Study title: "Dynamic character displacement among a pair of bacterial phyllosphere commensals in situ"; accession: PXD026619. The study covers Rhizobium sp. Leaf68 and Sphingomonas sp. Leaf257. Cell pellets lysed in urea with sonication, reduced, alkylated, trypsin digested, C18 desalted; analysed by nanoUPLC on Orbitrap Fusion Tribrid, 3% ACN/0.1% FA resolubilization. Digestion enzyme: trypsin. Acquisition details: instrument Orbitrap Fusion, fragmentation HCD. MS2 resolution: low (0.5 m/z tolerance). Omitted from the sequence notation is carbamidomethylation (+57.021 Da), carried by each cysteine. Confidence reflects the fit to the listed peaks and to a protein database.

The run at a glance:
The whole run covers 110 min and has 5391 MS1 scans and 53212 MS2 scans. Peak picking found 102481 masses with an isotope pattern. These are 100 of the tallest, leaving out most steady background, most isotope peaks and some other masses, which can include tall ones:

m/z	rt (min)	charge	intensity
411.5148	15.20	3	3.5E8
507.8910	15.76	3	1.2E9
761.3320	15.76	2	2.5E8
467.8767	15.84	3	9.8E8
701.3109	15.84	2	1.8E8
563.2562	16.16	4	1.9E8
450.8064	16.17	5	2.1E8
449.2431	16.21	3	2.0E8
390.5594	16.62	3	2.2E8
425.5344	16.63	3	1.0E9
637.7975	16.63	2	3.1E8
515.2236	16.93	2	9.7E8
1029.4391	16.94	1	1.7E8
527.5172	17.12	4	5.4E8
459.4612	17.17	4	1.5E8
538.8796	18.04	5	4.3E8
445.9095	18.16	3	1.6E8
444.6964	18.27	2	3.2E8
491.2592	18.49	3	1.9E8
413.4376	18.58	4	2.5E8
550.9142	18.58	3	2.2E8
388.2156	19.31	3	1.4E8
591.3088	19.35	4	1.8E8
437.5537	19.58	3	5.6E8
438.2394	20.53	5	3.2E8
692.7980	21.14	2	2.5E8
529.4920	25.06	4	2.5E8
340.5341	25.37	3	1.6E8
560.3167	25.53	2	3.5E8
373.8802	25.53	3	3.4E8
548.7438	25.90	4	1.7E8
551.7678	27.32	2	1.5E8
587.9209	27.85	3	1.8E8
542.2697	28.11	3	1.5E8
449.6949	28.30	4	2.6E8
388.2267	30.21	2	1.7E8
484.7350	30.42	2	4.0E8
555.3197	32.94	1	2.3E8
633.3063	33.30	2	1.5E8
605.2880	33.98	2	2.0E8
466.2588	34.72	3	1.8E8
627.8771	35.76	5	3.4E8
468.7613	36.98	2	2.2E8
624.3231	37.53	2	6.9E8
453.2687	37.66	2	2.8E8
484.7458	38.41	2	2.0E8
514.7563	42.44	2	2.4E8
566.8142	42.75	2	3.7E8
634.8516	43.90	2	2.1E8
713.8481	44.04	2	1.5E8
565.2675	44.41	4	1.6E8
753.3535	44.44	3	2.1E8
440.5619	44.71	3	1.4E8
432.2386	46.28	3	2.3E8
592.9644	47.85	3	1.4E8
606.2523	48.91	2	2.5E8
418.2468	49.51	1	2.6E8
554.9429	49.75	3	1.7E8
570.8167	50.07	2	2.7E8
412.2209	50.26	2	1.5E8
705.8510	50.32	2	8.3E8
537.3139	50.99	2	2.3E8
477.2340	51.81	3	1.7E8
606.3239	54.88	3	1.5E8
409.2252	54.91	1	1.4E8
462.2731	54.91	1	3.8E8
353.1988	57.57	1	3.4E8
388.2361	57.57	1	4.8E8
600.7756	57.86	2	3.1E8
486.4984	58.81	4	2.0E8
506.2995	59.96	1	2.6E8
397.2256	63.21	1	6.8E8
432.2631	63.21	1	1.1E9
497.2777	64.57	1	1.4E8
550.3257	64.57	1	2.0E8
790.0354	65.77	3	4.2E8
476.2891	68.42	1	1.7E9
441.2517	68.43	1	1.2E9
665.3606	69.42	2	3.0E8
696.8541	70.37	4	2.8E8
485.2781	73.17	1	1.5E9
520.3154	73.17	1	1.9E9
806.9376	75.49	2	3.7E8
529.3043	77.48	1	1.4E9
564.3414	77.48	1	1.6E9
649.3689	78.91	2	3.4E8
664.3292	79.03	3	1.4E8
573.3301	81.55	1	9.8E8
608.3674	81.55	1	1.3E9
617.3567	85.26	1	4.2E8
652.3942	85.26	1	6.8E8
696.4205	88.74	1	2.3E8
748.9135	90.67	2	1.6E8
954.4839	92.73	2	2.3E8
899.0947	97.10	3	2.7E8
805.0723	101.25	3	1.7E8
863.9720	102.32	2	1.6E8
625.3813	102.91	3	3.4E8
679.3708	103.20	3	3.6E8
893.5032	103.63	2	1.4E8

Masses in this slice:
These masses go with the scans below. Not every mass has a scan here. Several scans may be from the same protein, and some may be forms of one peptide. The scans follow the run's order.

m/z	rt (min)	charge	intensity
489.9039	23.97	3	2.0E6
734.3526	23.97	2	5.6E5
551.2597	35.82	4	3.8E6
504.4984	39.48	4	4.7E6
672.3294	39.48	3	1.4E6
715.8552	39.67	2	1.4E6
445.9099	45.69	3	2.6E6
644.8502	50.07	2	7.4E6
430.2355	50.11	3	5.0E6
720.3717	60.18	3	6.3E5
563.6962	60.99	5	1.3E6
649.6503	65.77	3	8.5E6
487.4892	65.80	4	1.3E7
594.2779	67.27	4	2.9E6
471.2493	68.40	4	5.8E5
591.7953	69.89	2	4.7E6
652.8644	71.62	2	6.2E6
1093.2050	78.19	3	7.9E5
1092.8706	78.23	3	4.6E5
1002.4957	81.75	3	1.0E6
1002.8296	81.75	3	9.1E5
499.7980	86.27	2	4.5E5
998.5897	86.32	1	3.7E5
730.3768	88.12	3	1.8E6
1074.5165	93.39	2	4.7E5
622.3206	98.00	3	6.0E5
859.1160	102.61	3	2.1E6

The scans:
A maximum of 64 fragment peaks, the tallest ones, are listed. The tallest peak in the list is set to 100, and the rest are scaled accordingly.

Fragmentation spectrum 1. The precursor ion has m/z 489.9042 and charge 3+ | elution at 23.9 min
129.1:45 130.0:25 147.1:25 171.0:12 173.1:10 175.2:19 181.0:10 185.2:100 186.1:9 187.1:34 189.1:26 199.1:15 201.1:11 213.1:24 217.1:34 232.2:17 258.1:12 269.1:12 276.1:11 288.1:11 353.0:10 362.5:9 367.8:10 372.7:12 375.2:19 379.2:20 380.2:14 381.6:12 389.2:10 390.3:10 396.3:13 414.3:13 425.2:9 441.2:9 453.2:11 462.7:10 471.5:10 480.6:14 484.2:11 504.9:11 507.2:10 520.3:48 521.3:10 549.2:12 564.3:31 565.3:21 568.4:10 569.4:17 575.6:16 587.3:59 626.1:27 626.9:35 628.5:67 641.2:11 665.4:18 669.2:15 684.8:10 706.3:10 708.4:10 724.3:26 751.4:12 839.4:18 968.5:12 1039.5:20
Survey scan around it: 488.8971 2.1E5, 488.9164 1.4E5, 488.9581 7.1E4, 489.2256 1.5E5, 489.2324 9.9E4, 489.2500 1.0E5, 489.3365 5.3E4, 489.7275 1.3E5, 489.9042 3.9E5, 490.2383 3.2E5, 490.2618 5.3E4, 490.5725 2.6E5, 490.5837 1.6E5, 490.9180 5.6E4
Likeliest peptide: VLSEAEDHPDVEK (secure)
Assignments: 147.1 y1 +K, 276.1 y2 +E, 375.2 y3 +V, 587.3 y5 +PD, 724.3 y6 +H, 839.4 y7 +D, 968.5 y8 +E, 1039.5 y9 +A, 520.3 y9++, 628.5 y11++ +SE, 684.8 y12++ +L, 213.1 b2 +VL, 372.7 b7++, 441.2 b8++ +H, 129.1 y1-H2O, 185.2 a2

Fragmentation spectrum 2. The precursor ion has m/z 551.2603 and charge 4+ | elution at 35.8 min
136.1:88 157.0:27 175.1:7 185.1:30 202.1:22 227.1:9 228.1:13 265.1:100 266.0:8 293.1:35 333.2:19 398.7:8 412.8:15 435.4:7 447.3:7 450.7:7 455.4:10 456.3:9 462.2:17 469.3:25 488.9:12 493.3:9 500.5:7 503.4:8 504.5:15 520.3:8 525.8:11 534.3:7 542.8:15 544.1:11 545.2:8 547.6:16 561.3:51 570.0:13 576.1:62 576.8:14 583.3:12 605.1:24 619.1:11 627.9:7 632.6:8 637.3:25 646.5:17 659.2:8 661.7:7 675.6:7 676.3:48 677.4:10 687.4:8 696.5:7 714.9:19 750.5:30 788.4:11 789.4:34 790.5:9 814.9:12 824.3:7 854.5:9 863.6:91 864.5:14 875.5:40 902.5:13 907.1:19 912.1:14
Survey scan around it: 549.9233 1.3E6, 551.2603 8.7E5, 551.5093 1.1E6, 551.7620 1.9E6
Likeliest peptide: YEPSPEAHHDHLIDVETGR (secure)
Assignments: 175.1 y1 +R, 333.2 y3 +TG, 462.2 y4 +E, 561.3 y5 +V, 676.3 y6 +D, 789.4 y7 +I, 902.5 y8 +L, 520.3 y9++ +H, 646.5 y11++ +HD, 714.9 y12++ +H, 750.5 y13++ +A, 814.9 y14++ +E, 863.6 y15++ +P, 576.1 y15+++, 907.1 y16++ +S, 293.1 b2 +YE, 854.5 y15-H2O++, 265.1 a2, 637.3 y11-H2O++ or y17+++, 136.1 immonium Y, 677.4 y6 isotope, 790.5 y7 isotope

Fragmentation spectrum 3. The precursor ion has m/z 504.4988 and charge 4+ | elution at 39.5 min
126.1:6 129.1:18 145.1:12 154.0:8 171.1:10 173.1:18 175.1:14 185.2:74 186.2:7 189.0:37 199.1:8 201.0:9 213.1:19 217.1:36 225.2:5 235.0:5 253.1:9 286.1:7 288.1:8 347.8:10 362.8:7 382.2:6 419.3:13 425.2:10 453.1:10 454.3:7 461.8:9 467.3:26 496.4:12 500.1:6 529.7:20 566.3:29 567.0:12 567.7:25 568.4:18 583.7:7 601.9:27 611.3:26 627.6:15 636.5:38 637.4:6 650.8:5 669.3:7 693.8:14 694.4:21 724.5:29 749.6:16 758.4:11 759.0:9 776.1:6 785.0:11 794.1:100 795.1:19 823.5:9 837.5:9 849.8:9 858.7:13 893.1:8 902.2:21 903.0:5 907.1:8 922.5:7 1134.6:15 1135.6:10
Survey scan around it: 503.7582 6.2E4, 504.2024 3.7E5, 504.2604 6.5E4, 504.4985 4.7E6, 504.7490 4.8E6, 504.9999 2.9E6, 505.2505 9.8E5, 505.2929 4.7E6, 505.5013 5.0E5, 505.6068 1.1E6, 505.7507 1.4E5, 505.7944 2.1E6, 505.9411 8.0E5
Relative to scan 1, the neutral mass is about 547.28 Da heavier. The peaks in common include that scan's b2. Shifted by that mass, divided by the ion's charge: that scan's y1 to 694.4 (y5 here), y2 to 823.5 (y6 here), y3 to 922.5 (y7 here), y5 to 1134.6 (y9 here), y9++ to 794.1 (y13++ here).
Likeliest peptide: VLSEAEDHPDVEKVYER (secure)
Assignments: 175.1 y1 +R, 467.3 y3 +YE, 566.3 y4 +V, 694.4 y5 +K, 347.8 y5++, 823.5 y6 +E, 922.5 y7 +V, 461.8 y7++, 1134.6 y9 +PD, 567.7 y9++, 636.5 y10++ +H, 693.8 y11++ +D, 758.4 y12++ +E, 794.1 y13++ +A, 529.7 y13+++, 858.7 y14++ +E, 902.2 y15++ +S, 601.9 y15+++, 213.1 b2 +VL, 286.1 y2-H2O, 785.0 y13-H2O++, 893.1 y15-H2O++, 611.3 b6-H2O, 185.2 a2, 1135.6 y9 isotope

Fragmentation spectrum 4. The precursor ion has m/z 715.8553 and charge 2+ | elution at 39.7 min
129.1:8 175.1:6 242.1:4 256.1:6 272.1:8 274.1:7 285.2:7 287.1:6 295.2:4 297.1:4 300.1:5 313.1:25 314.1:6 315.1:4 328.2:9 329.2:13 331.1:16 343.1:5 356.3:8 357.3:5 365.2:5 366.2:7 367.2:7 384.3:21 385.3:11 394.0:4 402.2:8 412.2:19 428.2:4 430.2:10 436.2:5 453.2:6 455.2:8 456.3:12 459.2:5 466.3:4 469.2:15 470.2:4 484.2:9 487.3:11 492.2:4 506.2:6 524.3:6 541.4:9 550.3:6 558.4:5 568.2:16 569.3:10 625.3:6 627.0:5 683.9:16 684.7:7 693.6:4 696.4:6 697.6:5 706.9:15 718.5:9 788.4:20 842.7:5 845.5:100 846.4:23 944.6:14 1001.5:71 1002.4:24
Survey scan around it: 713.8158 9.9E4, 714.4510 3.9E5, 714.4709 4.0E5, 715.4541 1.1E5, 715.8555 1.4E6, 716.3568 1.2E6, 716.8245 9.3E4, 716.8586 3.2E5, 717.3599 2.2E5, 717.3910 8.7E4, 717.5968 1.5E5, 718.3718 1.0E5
Likeliest peptide: DGTGVGVGAPQYGPR (secure)
Assignments: 175.1 y1 +R, 272.1 y2 +P, 329.2 y3 +G, 492.2 y4 +Y, 788.4 y7 +APQ, 845.5 y8 +G, 944.6 y9 +V, 1001.5 y10 +G, 274.1 b3 +DGT, 331.1 b4 +G, 430.2 b5 +V, 487.3 b6 +G, 256.1 b3-H2O, 313.1 b4-H2O, 412.2 b5-H2O, 469.2 b6-H2O, 568.2 b7-H2O, 625.3 b8-H2O, 696.4 b9-H2O, 402.2 a5, 459.2 a6, 558.4 a7, 706.9 precursor-H2O++, 846.4 y8 isotope, 1002.4 y10 isotope

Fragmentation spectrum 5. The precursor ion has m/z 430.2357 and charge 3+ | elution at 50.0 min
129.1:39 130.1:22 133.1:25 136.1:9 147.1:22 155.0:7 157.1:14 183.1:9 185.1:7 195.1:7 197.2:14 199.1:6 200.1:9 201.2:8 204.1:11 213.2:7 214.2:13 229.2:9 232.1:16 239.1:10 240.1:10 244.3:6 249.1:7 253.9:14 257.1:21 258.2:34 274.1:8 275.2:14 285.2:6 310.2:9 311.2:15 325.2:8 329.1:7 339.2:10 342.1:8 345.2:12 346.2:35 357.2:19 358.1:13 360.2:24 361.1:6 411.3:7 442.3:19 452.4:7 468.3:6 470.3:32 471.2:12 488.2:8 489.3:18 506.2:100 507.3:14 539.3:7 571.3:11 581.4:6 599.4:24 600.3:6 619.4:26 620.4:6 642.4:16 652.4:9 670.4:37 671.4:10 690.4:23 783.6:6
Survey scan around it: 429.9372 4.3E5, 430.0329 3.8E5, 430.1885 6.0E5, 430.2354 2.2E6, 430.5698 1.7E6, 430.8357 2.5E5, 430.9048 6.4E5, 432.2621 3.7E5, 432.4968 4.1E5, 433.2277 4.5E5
Likeliest peptide: KIDLEALCAQK (secure)
Assignments: 147.1 y1 +K, 275.2 y2 +Q, 346.2 y3 +A, 506.2 y4 +C, 253.9 y4++, 619.4 y5 +L, 310.2 y5++, 690.4 y6 +A, 357.2 b3 +KID, 470.3 b4 +L, 599.4 b5 +E, 670.4 b6 +A, 129.1 y1-H2O, 257.1 y2-H2O, 258.2 y2-NH3, 488.2 y4-H2O, 489.3 y4-NH3, 339.2 b3-H2O, 452.4 b4-H2O, 652.4 b6-H2O, 214.2 a2, 442.3 a4, 471.2 b4 isotope, 507.3 y4 isotope, 600.3 b5 isotope, 620.4 y5 isotope, 671.4 b6 isotope

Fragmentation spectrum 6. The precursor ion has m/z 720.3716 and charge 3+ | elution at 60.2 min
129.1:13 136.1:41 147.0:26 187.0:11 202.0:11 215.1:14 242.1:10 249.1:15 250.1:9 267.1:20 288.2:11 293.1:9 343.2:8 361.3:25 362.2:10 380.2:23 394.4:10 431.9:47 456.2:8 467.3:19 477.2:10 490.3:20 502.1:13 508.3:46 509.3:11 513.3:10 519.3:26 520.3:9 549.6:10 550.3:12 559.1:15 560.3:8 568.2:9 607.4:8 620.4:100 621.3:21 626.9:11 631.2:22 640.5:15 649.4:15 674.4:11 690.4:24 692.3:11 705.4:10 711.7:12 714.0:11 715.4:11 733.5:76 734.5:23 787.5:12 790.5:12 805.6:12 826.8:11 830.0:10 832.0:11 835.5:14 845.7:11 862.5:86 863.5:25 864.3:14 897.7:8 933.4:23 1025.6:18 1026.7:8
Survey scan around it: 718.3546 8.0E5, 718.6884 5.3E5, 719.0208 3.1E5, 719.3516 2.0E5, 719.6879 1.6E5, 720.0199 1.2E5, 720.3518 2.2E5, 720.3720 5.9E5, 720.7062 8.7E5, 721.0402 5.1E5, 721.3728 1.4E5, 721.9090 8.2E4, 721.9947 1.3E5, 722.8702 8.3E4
Likeliest peptide: unknown

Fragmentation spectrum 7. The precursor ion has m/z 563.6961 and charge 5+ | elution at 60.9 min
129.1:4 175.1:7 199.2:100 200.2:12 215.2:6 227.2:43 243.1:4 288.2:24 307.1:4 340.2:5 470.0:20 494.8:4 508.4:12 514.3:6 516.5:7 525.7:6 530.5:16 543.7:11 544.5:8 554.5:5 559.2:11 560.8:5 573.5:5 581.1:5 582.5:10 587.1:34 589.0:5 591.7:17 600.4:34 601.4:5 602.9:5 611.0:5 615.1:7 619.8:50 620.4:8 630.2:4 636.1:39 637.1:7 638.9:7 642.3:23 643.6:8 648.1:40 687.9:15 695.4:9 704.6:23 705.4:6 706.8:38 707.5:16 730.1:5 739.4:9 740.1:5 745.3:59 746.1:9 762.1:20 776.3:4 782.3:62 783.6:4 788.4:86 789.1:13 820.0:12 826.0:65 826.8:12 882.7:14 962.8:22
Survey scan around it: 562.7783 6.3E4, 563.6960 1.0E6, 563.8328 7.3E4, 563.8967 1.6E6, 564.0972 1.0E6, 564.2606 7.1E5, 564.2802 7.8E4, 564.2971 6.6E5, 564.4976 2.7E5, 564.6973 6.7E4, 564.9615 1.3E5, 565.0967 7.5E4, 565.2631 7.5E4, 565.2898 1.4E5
Likeliest peptide: LLLLEDGHCLKDHALAACNRPELR (secure)
Assignments: 175.1 y1 +R, 288.2 y2 +L, 514.3 y4 +PE, 543.7 y9++, 600.4 y10++ +L, 636.1 y11++ +A, 762.1 y13++ +DH, 882.7 y15++ +LK, 962.8 y16++ +C, 642.3 y16+++, 687.9 y17+++ +H, 706.8 y18+++ +G, 745.3 y19+++ +D, 788.4 y20+++ +E, 227.2 b2 +LL, 340.2 b3 +L, 582.5 b5 +LE, 199.2 a2, 470.0 y12+++ or b12+++, 508.4 y8++ or y13+++, 695.4 b12-H2O++ or y12-H2O++, 704.6 y12++ or b12++, 826.0 y14++ or y21+++

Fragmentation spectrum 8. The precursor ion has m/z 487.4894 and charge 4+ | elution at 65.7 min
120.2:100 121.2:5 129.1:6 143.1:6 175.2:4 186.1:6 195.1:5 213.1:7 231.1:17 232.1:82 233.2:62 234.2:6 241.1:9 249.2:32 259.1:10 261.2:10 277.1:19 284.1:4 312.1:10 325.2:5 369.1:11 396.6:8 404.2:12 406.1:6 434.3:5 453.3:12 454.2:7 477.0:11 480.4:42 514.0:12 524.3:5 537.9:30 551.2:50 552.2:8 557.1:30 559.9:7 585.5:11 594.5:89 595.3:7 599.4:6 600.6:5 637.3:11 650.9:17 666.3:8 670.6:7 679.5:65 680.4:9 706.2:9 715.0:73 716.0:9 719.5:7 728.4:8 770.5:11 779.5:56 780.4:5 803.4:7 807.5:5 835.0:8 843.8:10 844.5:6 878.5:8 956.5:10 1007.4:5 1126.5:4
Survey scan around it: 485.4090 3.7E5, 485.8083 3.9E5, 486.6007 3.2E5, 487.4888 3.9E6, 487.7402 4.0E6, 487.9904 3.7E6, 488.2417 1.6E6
Likeliest peptide: LFEEAGILDRHDFGDGR (secure)
Assignments: 175.2 y1 +R, 232.1 y2 +G, 404.2 y4 +GD, 551.2 y5 +F, 666.3 y6 +D, 803.4 y7 +H, 480.4 y8++ +R, 537.9 y9++ +D, 594.5 y10++ +L, 396.6 y10+++, 650.9 y11++ +I, 679.5 y12++ +G, 453.3 y12+++, 715.0 y13++ +A, 477.0 y13+++, 779.5 y14++ +E, 843.8 y15++ +E, 261.2 b2 +LF, 585.5 y10-H2O++, 770.5 y14-H2O++, 835.0 y15-H2O++, 120.2 immonium F, 552.2 y5 isotope

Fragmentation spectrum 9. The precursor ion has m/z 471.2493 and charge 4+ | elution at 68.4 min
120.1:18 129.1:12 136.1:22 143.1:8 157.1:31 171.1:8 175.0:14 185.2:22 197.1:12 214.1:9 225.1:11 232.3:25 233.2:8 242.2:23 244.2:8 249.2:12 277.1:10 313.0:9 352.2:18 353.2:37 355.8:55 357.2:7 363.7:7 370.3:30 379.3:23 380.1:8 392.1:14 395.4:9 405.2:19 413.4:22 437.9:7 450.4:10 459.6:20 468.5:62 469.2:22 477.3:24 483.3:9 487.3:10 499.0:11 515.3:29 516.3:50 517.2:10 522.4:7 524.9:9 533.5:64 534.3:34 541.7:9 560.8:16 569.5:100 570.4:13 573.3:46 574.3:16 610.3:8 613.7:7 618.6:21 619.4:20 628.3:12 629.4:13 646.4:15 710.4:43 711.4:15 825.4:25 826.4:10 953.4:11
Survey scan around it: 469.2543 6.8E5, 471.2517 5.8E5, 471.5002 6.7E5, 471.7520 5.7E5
Likeliest peptide: QLQYLVALQDHGHFGR (secure)
Assignments: 175.0 y1 +R, 232.3 y2 +G, 379.3 y3 +F, 516.3 y4 +H, 573.3 y5 +G, 710.4 y6 +H, 355.8 y6++, 825.4 y7 +D, 953.4 y8 +Q, 477.3 y8++, 569.5 y10++ +AL, 242.2 b2 +QL, 370.3 b3 +Q, 646.4 b5 +YL, 157.1 y1-H2O, 225.1 b2-NH3, 352.2 b3-H2O, 515.3 b4-H2O, 628.3 b5-H2O, 629.4 b5-NH3, 214.1 y2-H2O or a2, 120.1 immonium F, 136.1 immonium Y, 380.1 y3 isotope, 517.2 y4 isotope, 574.3 y5 isotope, 711.4 y6 isotope, 826.4 y7 isotope

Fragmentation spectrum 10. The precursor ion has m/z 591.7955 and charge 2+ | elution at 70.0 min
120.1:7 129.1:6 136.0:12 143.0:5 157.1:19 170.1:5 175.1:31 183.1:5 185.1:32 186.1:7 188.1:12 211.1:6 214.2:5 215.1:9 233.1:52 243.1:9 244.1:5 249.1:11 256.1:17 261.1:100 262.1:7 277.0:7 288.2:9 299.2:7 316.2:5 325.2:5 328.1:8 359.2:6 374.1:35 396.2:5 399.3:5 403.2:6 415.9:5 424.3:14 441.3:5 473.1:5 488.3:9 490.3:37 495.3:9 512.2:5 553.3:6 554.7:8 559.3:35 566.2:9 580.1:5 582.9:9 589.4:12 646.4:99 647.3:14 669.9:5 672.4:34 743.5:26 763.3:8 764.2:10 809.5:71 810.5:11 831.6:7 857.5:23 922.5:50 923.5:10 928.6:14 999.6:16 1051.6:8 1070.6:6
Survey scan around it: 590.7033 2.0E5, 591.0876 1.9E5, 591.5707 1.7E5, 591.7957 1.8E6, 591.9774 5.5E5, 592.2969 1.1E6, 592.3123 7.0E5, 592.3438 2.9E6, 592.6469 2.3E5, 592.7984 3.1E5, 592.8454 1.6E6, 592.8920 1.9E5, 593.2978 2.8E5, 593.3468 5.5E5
Likeliest peptide: MELYGVSLDR (secure)
Assignments: 175.1 y1 +R, 403.2 y3 +LD, 490.3 y4 +S, 589.4 y5 +V, 646.4 y6 +G, 809.5 y7 +Y, 922.5 y8 +L, 1051.6 y9 +E, 261.1 b2 +ME, 374.1 b3 +L, 157.1 y1-H2O, 473.1 y4-NH3, 243.1 b2-H2O, 233.1 a2, 566.2 a5, 582.9 precursor-H2O++, 136.0 immonium Y, 647.3 y6 isotope, 810.5 y7 isotope, 923.5 y8 isotope

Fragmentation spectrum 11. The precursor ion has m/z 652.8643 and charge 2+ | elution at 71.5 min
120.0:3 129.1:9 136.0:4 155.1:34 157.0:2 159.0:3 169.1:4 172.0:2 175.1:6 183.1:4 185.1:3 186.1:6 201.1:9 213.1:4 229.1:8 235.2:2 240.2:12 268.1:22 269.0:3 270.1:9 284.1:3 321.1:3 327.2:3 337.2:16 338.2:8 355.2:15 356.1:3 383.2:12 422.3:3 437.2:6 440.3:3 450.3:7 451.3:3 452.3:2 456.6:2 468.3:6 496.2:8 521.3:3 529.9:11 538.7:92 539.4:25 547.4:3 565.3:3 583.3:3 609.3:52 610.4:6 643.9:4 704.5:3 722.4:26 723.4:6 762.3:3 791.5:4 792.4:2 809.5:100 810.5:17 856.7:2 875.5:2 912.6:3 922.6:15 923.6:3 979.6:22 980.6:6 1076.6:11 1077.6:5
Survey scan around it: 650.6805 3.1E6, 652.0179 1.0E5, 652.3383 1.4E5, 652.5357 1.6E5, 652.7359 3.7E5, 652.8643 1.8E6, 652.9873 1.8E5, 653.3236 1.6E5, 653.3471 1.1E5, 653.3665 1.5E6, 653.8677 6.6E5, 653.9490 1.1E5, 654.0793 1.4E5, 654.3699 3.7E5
Likeliest peptide: IDPGISIATVYR (secure)
Assignments: 175.1 y1 +R, 338.2 y2 +Y, 437.2 y3 +V, 609.3 y5 +AT, 722.4 y6 +I, 809.5 y7 +S, 922.6 y8 +I, 979.6 y9 +G, 1076.6 y10 +P, 538.7 y10++, 229.1 b2 +ID, 383.2 b4 +PG, 496.2 b5 +I, 583.3 b6 +S, 157.0 y1-H2O, 321.1 y2-NH3, 521.3 y4-NH3, 704.5 y6-H2O, 791.5 y7-H2O, 529.9 y10-H2O++, 565.3 b6-H2O, 201.1 a2, 355.2 a4, 468.3 a5, 643.9 precursor-H2O++, 136.0 immonium Y, 610.4 y5 isotope, 723.4 y6 isotope, 810.5 y7 isotope, 923.6 y8 isotope, 980.6 y9 isotope, 1077.6 y10 isotope

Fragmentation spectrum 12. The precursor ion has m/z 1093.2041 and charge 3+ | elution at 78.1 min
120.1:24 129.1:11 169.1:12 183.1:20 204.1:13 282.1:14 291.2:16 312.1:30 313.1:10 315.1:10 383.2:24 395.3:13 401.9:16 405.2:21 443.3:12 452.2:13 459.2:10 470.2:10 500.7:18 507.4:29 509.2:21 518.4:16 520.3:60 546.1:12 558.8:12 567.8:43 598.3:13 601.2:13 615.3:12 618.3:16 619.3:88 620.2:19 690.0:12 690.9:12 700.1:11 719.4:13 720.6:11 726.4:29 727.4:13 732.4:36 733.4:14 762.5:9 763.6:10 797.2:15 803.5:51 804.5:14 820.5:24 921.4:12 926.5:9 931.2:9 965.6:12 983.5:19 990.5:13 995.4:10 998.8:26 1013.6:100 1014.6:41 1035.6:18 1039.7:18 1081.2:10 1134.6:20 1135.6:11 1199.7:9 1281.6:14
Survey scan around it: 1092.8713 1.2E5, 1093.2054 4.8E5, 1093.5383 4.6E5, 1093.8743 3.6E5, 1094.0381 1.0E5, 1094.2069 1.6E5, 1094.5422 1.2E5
Likeliest peptide: DRSTSATTTNVFPVDASGAQAGEPIAIVDNSGK selected as M+1 (secure)
Assignments: 204.1 y2 +GK, 291.2 y3 +S, 405.2 y4 +N, 520.3 y5 +D, 619.3 y6 +V, 732.4 y7 +I, 803.5 y8 +A, 1013.6 y10 +PI, 507.4 y10++, 1199.7 y12 +GE, 700.1 y14++ +QA, 998.8 y21++, 618.3 b6, 719.4 b7 +T, 820.5 b8 +T, 921.4 b9 +T, 518.4 b10++ +N, 1134.6 b11 +V, 567.8 b11++, 1281.6 b12 +F, 690.0 b13++ +P, 1039.7 b21++, 129.1 y1-H2O, 601.2 b6-NH3 or y6-H2O, 120.1 immonium F, 620.2 y6 isotope, 733.4 y7 isotope, 804.5 y8 isotope, 1014.6 y10 isotope, 1135.6 b11 isotope

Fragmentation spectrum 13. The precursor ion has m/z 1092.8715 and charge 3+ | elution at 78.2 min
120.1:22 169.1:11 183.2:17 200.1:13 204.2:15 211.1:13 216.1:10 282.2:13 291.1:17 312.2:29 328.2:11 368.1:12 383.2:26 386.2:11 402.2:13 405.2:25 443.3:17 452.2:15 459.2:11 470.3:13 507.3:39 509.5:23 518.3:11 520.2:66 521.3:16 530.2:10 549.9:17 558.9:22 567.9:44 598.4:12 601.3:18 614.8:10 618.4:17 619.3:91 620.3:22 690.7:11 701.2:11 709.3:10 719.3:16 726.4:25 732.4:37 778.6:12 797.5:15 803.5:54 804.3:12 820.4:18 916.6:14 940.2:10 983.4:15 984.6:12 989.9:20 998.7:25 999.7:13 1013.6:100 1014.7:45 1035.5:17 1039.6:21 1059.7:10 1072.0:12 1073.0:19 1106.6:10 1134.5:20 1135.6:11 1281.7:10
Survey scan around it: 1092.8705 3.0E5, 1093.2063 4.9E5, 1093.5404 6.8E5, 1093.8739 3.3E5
Likeliest peptide: DRSTSATTTNVFPVDASGAQAGEPIAIVDNSGK (secure)
Assignments: 204.2 y2 +GK, 291.1 y3 +S, 405.2 y4 +N, 520.2 y5 +D, 619.3 y6 +V, 732.4 y7 +I, 803.5 y8 +A, 916.6 y9 +I, 1013.6 y10 +P, 507.3 y10++, 998.7 y21++, 1072.0 y22++ +F, 618.4 b6, 719.3 b7 +T, 820.4 b8 +T, 1035.5 b10 +TN, 518.3 b10++, 1134.5 b11 +V, 567.9 b11++, 1281.7 b12 +F, 940.2 b19++, 1039.6 b21++ +QA, 530.2 b5-NH3, 1106.6 a11, 601.3 y6-H2O or b6-NH3, 120.1 immonium F, 521.3 y5 isotope, 620.3 y6 isotope, 804.3 y8 isotope, 1014.7 y10 isotope, 1135.6 b11 isotope

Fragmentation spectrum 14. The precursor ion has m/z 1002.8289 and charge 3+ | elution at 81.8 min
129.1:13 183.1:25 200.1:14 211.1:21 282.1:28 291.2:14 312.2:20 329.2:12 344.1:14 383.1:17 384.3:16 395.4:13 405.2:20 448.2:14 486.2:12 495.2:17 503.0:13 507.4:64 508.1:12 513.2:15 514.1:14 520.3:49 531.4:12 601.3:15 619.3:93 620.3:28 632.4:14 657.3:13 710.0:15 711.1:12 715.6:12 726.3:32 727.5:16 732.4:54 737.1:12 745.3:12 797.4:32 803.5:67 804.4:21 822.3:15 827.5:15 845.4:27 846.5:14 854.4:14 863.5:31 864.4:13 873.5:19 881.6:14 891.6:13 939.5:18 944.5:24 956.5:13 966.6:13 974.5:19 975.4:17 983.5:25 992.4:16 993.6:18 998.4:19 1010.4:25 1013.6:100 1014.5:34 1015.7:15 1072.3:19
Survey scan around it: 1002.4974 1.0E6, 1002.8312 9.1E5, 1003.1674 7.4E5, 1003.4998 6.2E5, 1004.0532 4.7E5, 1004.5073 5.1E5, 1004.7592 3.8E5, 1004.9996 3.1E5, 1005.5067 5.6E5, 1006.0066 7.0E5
Likeliest peptide: STSATTTNVFPVDASGAQAGEPIAIVDNSGK selected as M+1 (probable)
Assignments: 291.2 y3 +SGK, 405.2 y4 +N, 520.3 y5 +D, 619.3 y6 +V, 732.4 y7 +I, 803.5 y8 +A, 1013.6 y10 +PI, 507.4 y10++, 998.4 y21++, 1072.3 y22++ +F, 448.2 b5, 863.5 b9, 1010.4 b10 +F, 129.1 y1-H2O, 601.3 y6-H2O, 329.2 b4-H2O, 845.4 b9-H2O, 992.4 b10-H2O, 620.3 y6 isotope, 864.4 b9 isotope, 1014.5 y10 isotope

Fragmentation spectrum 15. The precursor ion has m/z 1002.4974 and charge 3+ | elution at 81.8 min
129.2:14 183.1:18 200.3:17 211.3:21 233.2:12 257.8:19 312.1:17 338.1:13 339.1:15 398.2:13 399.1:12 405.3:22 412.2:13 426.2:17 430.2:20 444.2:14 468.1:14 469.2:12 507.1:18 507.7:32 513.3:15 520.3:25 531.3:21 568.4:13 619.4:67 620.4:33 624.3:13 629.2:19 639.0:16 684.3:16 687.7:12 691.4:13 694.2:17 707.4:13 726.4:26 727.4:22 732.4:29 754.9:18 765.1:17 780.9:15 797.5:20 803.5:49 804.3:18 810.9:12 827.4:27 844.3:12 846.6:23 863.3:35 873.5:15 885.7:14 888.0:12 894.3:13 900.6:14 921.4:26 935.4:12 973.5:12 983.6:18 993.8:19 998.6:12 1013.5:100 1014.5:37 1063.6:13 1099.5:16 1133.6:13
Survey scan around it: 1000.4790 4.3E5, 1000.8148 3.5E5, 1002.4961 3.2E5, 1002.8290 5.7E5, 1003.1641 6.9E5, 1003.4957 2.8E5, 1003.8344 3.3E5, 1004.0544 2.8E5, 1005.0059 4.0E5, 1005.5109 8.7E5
Relative to scan 13, this peptide measures about 271.12 Da lighter. Recurring here: that scan's y4, y5, y6, y7, y8, y10, y10++ and y21++. Moved by the same mass: scan 13's b11 to 863.3 (b9 here).
Likeliest peptide: STSATTTNVFPVDASGAQAGEPIAIVDNSGK (probable)
Assignments: 405.3 y4, 520.3 y5 +D, 619.4 y6 +V, 732.4 y7 +I, 803.5 y8 +A, 1013.5 y10 +PI, 507.7 y10++, 900.6 y19++, 998.6 y21++ +PV, 863.3 b9, 129.2 y1-H2O, 430.2 b5-H2O, 531.3 b6-H2O, 620.4 y6 isotope, 1014.5 y10 isotope

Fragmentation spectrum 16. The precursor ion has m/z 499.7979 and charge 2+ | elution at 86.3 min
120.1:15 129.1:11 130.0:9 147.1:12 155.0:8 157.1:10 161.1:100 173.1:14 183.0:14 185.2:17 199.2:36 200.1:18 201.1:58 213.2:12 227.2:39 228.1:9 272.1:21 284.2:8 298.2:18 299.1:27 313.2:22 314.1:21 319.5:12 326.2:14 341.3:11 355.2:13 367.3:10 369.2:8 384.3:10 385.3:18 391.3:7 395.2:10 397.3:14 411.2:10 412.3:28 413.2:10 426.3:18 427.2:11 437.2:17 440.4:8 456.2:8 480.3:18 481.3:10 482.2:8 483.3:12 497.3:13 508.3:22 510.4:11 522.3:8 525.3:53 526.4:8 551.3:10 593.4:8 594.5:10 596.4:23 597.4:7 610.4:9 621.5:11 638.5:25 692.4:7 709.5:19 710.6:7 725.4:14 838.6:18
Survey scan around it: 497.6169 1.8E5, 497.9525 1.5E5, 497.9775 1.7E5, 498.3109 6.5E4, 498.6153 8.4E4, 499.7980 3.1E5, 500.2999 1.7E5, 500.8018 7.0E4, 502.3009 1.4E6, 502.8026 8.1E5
Likeliest peptide: LLAQVLAEAA (probable)
Assignments: 161.1 y2 +AA, 227.2 b2 +LL, 298.2 b3 +A, 426.3 b4 +Q, 525.3 b5 +V, 638.5 b6 +L, 709.5 b7 +A, 838.6 b8 +E, 272.1 y3-H2O, 456.2 y5-H2O, 508.3 b5-NH3, 692.4 b7-NH3, 199.2 a2, 526.4 b5 isotope, 710.6 b7 isotope

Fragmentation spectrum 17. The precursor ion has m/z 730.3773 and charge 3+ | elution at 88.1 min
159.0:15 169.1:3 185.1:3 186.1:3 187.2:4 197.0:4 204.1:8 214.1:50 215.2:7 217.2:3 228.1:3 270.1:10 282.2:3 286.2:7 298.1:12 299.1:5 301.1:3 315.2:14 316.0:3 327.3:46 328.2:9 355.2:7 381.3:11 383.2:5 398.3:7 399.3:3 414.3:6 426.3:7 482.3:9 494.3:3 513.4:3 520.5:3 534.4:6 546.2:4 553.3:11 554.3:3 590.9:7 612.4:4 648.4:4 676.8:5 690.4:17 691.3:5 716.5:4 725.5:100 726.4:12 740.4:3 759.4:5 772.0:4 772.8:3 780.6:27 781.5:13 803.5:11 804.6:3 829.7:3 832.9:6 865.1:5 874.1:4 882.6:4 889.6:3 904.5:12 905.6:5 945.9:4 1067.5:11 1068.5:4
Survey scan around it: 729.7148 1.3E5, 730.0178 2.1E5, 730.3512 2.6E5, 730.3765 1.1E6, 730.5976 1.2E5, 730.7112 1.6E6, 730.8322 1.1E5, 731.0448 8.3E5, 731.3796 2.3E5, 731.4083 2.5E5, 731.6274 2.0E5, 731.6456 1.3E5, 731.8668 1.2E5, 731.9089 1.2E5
Likeliest peptide: VNLVWQPGDIYTLHAGYSR (secure)
Assignments: 482.3 y4, 553.3 y5 +A, 690.4 y6 +H, 803.5 y7 +L, 904.5 y8 +T, 1067.5 y9 +Y, 534.4 y9++, 590.9 y10++ +I, 648.4 y11++ +D, 676.8 y12++ +G, 725.5 y13++ +P, 882.6 y15++ +WQ, 214.1 b2 +VN, 327.3 b3 +L, 426.3 b4 +V, 612.4 b5 +W, 740.4 b6 +Q, 780.6 y14-H2O++, 398.3 a4, 159.0 immonium W, 554.3 y5 isotope, 691.3 y6 isotope, 804.6 y7 isotope, 905.6 y8 isotope, 1068.5 y9 isotope

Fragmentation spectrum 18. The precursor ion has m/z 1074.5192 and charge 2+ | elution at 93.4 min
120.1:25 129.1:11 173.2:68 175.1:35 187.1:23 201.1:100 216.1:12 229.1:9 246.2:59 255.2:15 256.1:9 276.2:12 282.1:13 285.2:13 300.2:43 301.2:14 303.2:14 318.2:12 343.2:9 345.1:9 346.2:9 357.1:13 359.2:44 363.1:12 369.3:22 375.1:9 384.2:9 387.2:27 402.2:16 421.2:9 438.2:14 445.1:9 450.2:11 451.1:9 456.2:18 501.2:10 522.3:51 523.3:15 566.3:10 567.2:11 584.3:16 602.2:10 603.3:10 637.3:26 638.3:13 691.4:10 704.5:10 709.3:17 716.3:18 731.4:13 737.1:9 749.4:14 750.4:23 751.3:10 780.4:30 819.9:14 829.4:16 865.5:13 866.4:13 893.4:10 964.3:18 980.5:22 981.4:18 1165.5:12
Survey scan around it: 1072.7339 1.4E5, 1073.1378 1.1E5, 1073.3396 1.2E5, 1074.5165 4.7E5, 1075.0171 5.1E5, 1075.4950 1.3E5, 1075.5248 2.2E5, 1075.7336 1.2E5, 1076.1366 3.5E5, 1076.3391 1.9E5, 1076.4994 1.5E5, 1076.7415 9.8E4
Likeliest peptide: SIVSSQFSFGQDDLDYIAR (secure)
Assignments: 175.1 y1 +R, 246.2 y2 +A, 359.2 y3 +I, 522.3 y4 +Y, 637.3 y5 +D, 750.4 y6 +L, 865.5 y7 +D, 980.5 y8 +D, 1165.5 y10 +GQ, 201.1 b2 +SI, 300.2 b3 +V, 387.2 b4 +S, 602.2 b6 +SQ, 749.4 b7 +F, 229.1 y2-NH3, 282.1 b3-H2O, 369.3 b4-H2O, 456.2 b5-H2O, 584.3 b6-H2O, 731.4 b7-H2O, 173.2 a2, 120.1 immonium F, 523.3 y4 isotope, 638.3 y5 isotope, 751.3 y6 isotope

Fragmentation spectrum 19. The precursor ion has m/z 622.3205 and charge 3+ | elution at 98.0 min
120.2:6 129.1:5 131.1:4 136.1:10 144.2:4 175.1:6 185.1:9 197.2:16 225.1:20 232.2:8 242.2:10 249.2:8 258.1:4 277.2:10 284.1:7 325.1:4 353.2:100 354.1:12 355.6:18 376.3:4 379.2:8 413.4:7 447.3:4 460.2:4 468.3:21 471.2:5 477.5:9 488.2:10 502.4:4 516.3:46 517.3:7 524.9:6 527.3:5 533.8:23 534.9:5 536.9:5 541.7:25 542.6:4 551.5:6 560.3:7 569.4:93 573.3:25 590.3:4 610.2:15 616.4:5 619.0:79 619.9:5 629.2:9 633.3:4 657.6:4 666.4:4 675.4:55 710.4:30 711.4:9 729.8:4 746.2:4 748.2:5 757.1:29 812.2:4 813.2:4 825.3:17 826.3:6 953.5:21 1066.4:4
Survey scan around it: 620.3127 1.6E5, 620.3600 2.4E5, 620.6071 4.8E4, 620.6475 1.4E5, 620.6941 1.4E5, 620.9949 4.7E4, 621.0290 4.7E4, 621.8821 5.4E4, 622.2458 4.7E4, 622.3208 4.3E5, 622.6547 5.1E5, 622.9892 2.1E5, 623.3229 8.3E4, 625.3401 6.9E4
Compared with scan 9, the neutral mass is about 17.03 Da lighter. Recurring here: scan 9's y2, y3, y5, y6, y7, y8, y8++ and y10++. Shifted by that mass: that scan's b2 to 225.1, b3 to 353.2, b5 to 629.2.
Likeliest peptide: [Gln->pyro-Glu]-QLQYLVALQDHGHFGR (secure)
Assignments: 175.1 y1 +R, 232.2 y2 +G, 379.2 y3 +F, 573.3 y5 +GH, 710.4 y6 +H, 825.3 y7 +D, 953.5 y8 +Q, 477.5 y8++, 1066.4 y9 +L, 533.8 y9++, 569.4 y10++ +A, 619.0 y11++ +V, 757.1 y13++ +YL, 225.1 b2 +[Gln->pyro-Glu]-QL, 353.2 b3 +Q, 629.2 b5 +YL, 468.3 y8-H2O++, 560.3 y10-H2O++, 197.2 a2, 325.1 a3, 488.2 a4, 516.3 y4 or b4, 675.4 y12++ or b12++, 120.2 immonium F, 136.1 immonium Y, 354.1 b3 isotope, 826.3 y7 isotope

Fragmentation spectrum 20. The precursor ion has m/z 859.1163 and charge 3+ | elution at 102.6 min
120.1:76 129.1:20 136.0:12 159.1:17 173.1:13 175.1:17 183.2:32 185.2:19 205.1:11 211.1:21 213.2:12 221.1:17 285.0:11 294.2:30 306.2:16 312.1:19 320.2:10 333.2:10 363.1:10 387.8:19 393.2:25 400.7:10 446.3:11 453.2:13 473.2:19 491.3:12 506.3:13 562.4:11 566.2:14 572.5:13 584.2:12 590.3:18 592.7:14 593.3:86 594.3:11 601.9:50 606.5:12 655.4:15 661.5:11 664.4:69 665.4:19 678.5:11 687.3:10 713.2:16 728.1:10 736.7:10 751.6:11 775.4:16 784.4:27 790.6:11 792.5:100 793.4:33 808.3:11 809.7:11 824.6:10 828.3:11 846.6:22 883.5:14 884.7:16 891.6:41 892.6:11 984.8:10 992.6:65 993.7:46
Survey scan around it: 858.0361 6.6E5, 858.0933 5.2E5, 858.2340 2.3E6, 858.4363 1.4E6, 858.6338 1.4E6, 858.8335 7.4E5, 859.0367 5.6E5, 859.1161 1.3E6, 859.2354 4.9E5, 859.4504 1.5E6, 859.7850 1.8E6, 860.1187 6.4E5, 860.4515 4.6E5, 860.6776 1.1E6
Likeliest peptide: TGFGQVAFLHDAEPLTVQASLFAR (secure)
Assignments: 175.1 y1 +R, 393.2 y3 +FA, 506.3 y4 +L, 593.3 y5 +S, 664.4 y6 +A, 792.5 y7 +Q, 891.6 y8 +V, 446.3 y8++, 992.6 y9 +T, 601.9 y11++ +PL, 828.3 y15++, 884.7 y16++ +L, 159.1 b2 +TG, 306.2 b3 +F, 363.1 b4 +G, 491.3 b5 +Q, 590.3 b6 +V, 808.3 b8 +AF, 687.3 b13++, 775.4 y7-NH3, 473.2 b5-H2O, 678.5 b13-H2O++, 883.5 b17-H2O++, 120.1 immonium F, 594.3 y5 isotope, 665.4 y6 isotope, 793.4 y7 isotope

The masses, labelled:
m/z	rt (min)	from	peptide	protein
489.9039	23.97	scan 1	VLSEAEDHPDVEK	Transcriptional repressor (A0ABU5LQX5)
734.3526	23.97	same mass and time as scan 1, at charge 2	VLSEAEDHPDVEK	Transcriptional repressor (A0ABU5LQX5)
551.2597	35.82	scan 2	YEPSPEAHHDHLIDVETGR	Transcriptional repressor (A0ABU5LQX5)
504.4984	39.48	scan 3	VLSEAEDHPDVEKVYER	Transcriptional repressor (A0ABU5LQX5)
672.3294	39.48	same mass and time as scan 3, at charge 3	VLSEAEDHPDVEKVYER	Transcriptional repressor (A0ABU5LQX5)
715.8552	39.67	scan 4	DGTGVGVGAPQYGPR	TonB-dependent receptor (A0ABU5LM77)
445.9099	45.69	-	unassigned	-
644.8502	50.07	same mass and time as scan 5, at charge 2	KIDLEALCAQK	Transcriptional repressor (A0ABU5LQX5)
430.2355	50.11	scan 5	KIDLEALCAQK	Transcriptional repressor (A0ABU5LQX5)
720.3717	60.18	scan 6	unassigned	-
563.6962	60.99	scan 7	LLLLEDGHCLKDHALAACNRPELR	Hydrogen peroxide-inducible genes activator (A0ABU5LL86)
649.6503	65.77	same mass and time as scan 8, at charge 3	LFEEAGILDRHDFGDGR	Transcriptional repressor (A0ABU5LQX5)
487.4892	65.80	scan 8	LFEEAGILDRHDFGDGR	Transcriptional repressor (A0ABU5LQX5)
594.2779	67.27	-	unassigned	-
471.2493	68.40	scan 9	QLQYLVALQDHGHFGR	Hydrogen peroxide-inducible genes activator (A0ABU5LL86)
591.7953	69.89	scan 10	MELYGVSLDR	Transcriptional repressor (A0ABU5LQX5)
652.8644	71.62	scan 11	IDPGISIATVYR	Transcriptional repressor (A0ABU5LQX5)
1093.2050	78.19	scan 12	DRSTSATTTNVFPVDASGAQAGEPIAIVDNSGK selected as M+1	TonB-dependent receptor (A0ABU5LM77)
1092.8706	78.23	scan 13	DRSTSATTTNVFPVDASGAQAGEPIAIVDNSGK	TonB-dependent receptor (A0ABU5LM77)
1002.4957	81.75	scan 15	STSATTTNVFPVDASGAQAGEPIAIVDNSGK	TonB-dependent receptor (A0ABU5LM77)
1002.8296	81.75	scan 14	STSATTTNVFPVDASGAQAGEPIAIVDNSGK selected as M+1	TonB-dependent receptor (A0ABU5LM77)
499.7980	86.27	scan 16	LLAQVLAEAA	Hydrogen peroxide-inducible genes activator (A0ABU5LL86)
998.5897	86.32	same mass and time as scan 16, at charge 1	LLAQVLAEAA	Hydrogen peroxide-inducible genes activator (A0ABU5LL86)
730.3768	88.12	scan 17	VNLVWQPGDIYTLHAGYSR	TonB-dependent receptor (A0ABU5LM77)
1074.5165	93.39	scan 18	SIVSSQFSFGQDDLDYIAR	TonB-dependent receptor (A0ABU5LM77)
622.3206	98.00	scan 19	[Gln->pyro-Glu]-QLQYLVALQDHGHFGR	Hydrogen peroxide-inducible genes activator (A0ABU5LL86)
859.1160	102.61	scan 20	TGFGQVAFLHDAEPLTVQASLFAR	TonB-dependent receptor (A0ABU5LM77)

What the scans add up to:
- Scans 1, 2, 3, 5, 8, 10 and 11: 7 peptides of Transcriptional repressor (N4G62_08835, A0ABU5LQX5, Sphingomonas sanguinis). These scans cover residues 4-14, 28-44, 48-59, 63-79, 82-100 and 129-138 of its 140 residues.
- Scans 4, 12, 13, 14, 15, 17, 18 and 20: 6 peptides of TonB-dependent receptor (N4G62_03150, A0ABU5LM77, Sphingomonas sanguinis). These scans cover residues 290-313, 368-400, 443-461, 579-597 and 686-700 of its 711 residues.
- Scans 7, 9, 16 and 19: 3 peptides of Hydrogen peroxide-inducible genes activator (N4G62_00535, A0ABU5LL86, Sphingomonas sanguinis). These scans cover residues 11-26, 197-220 and 291-300 of its 300 residues.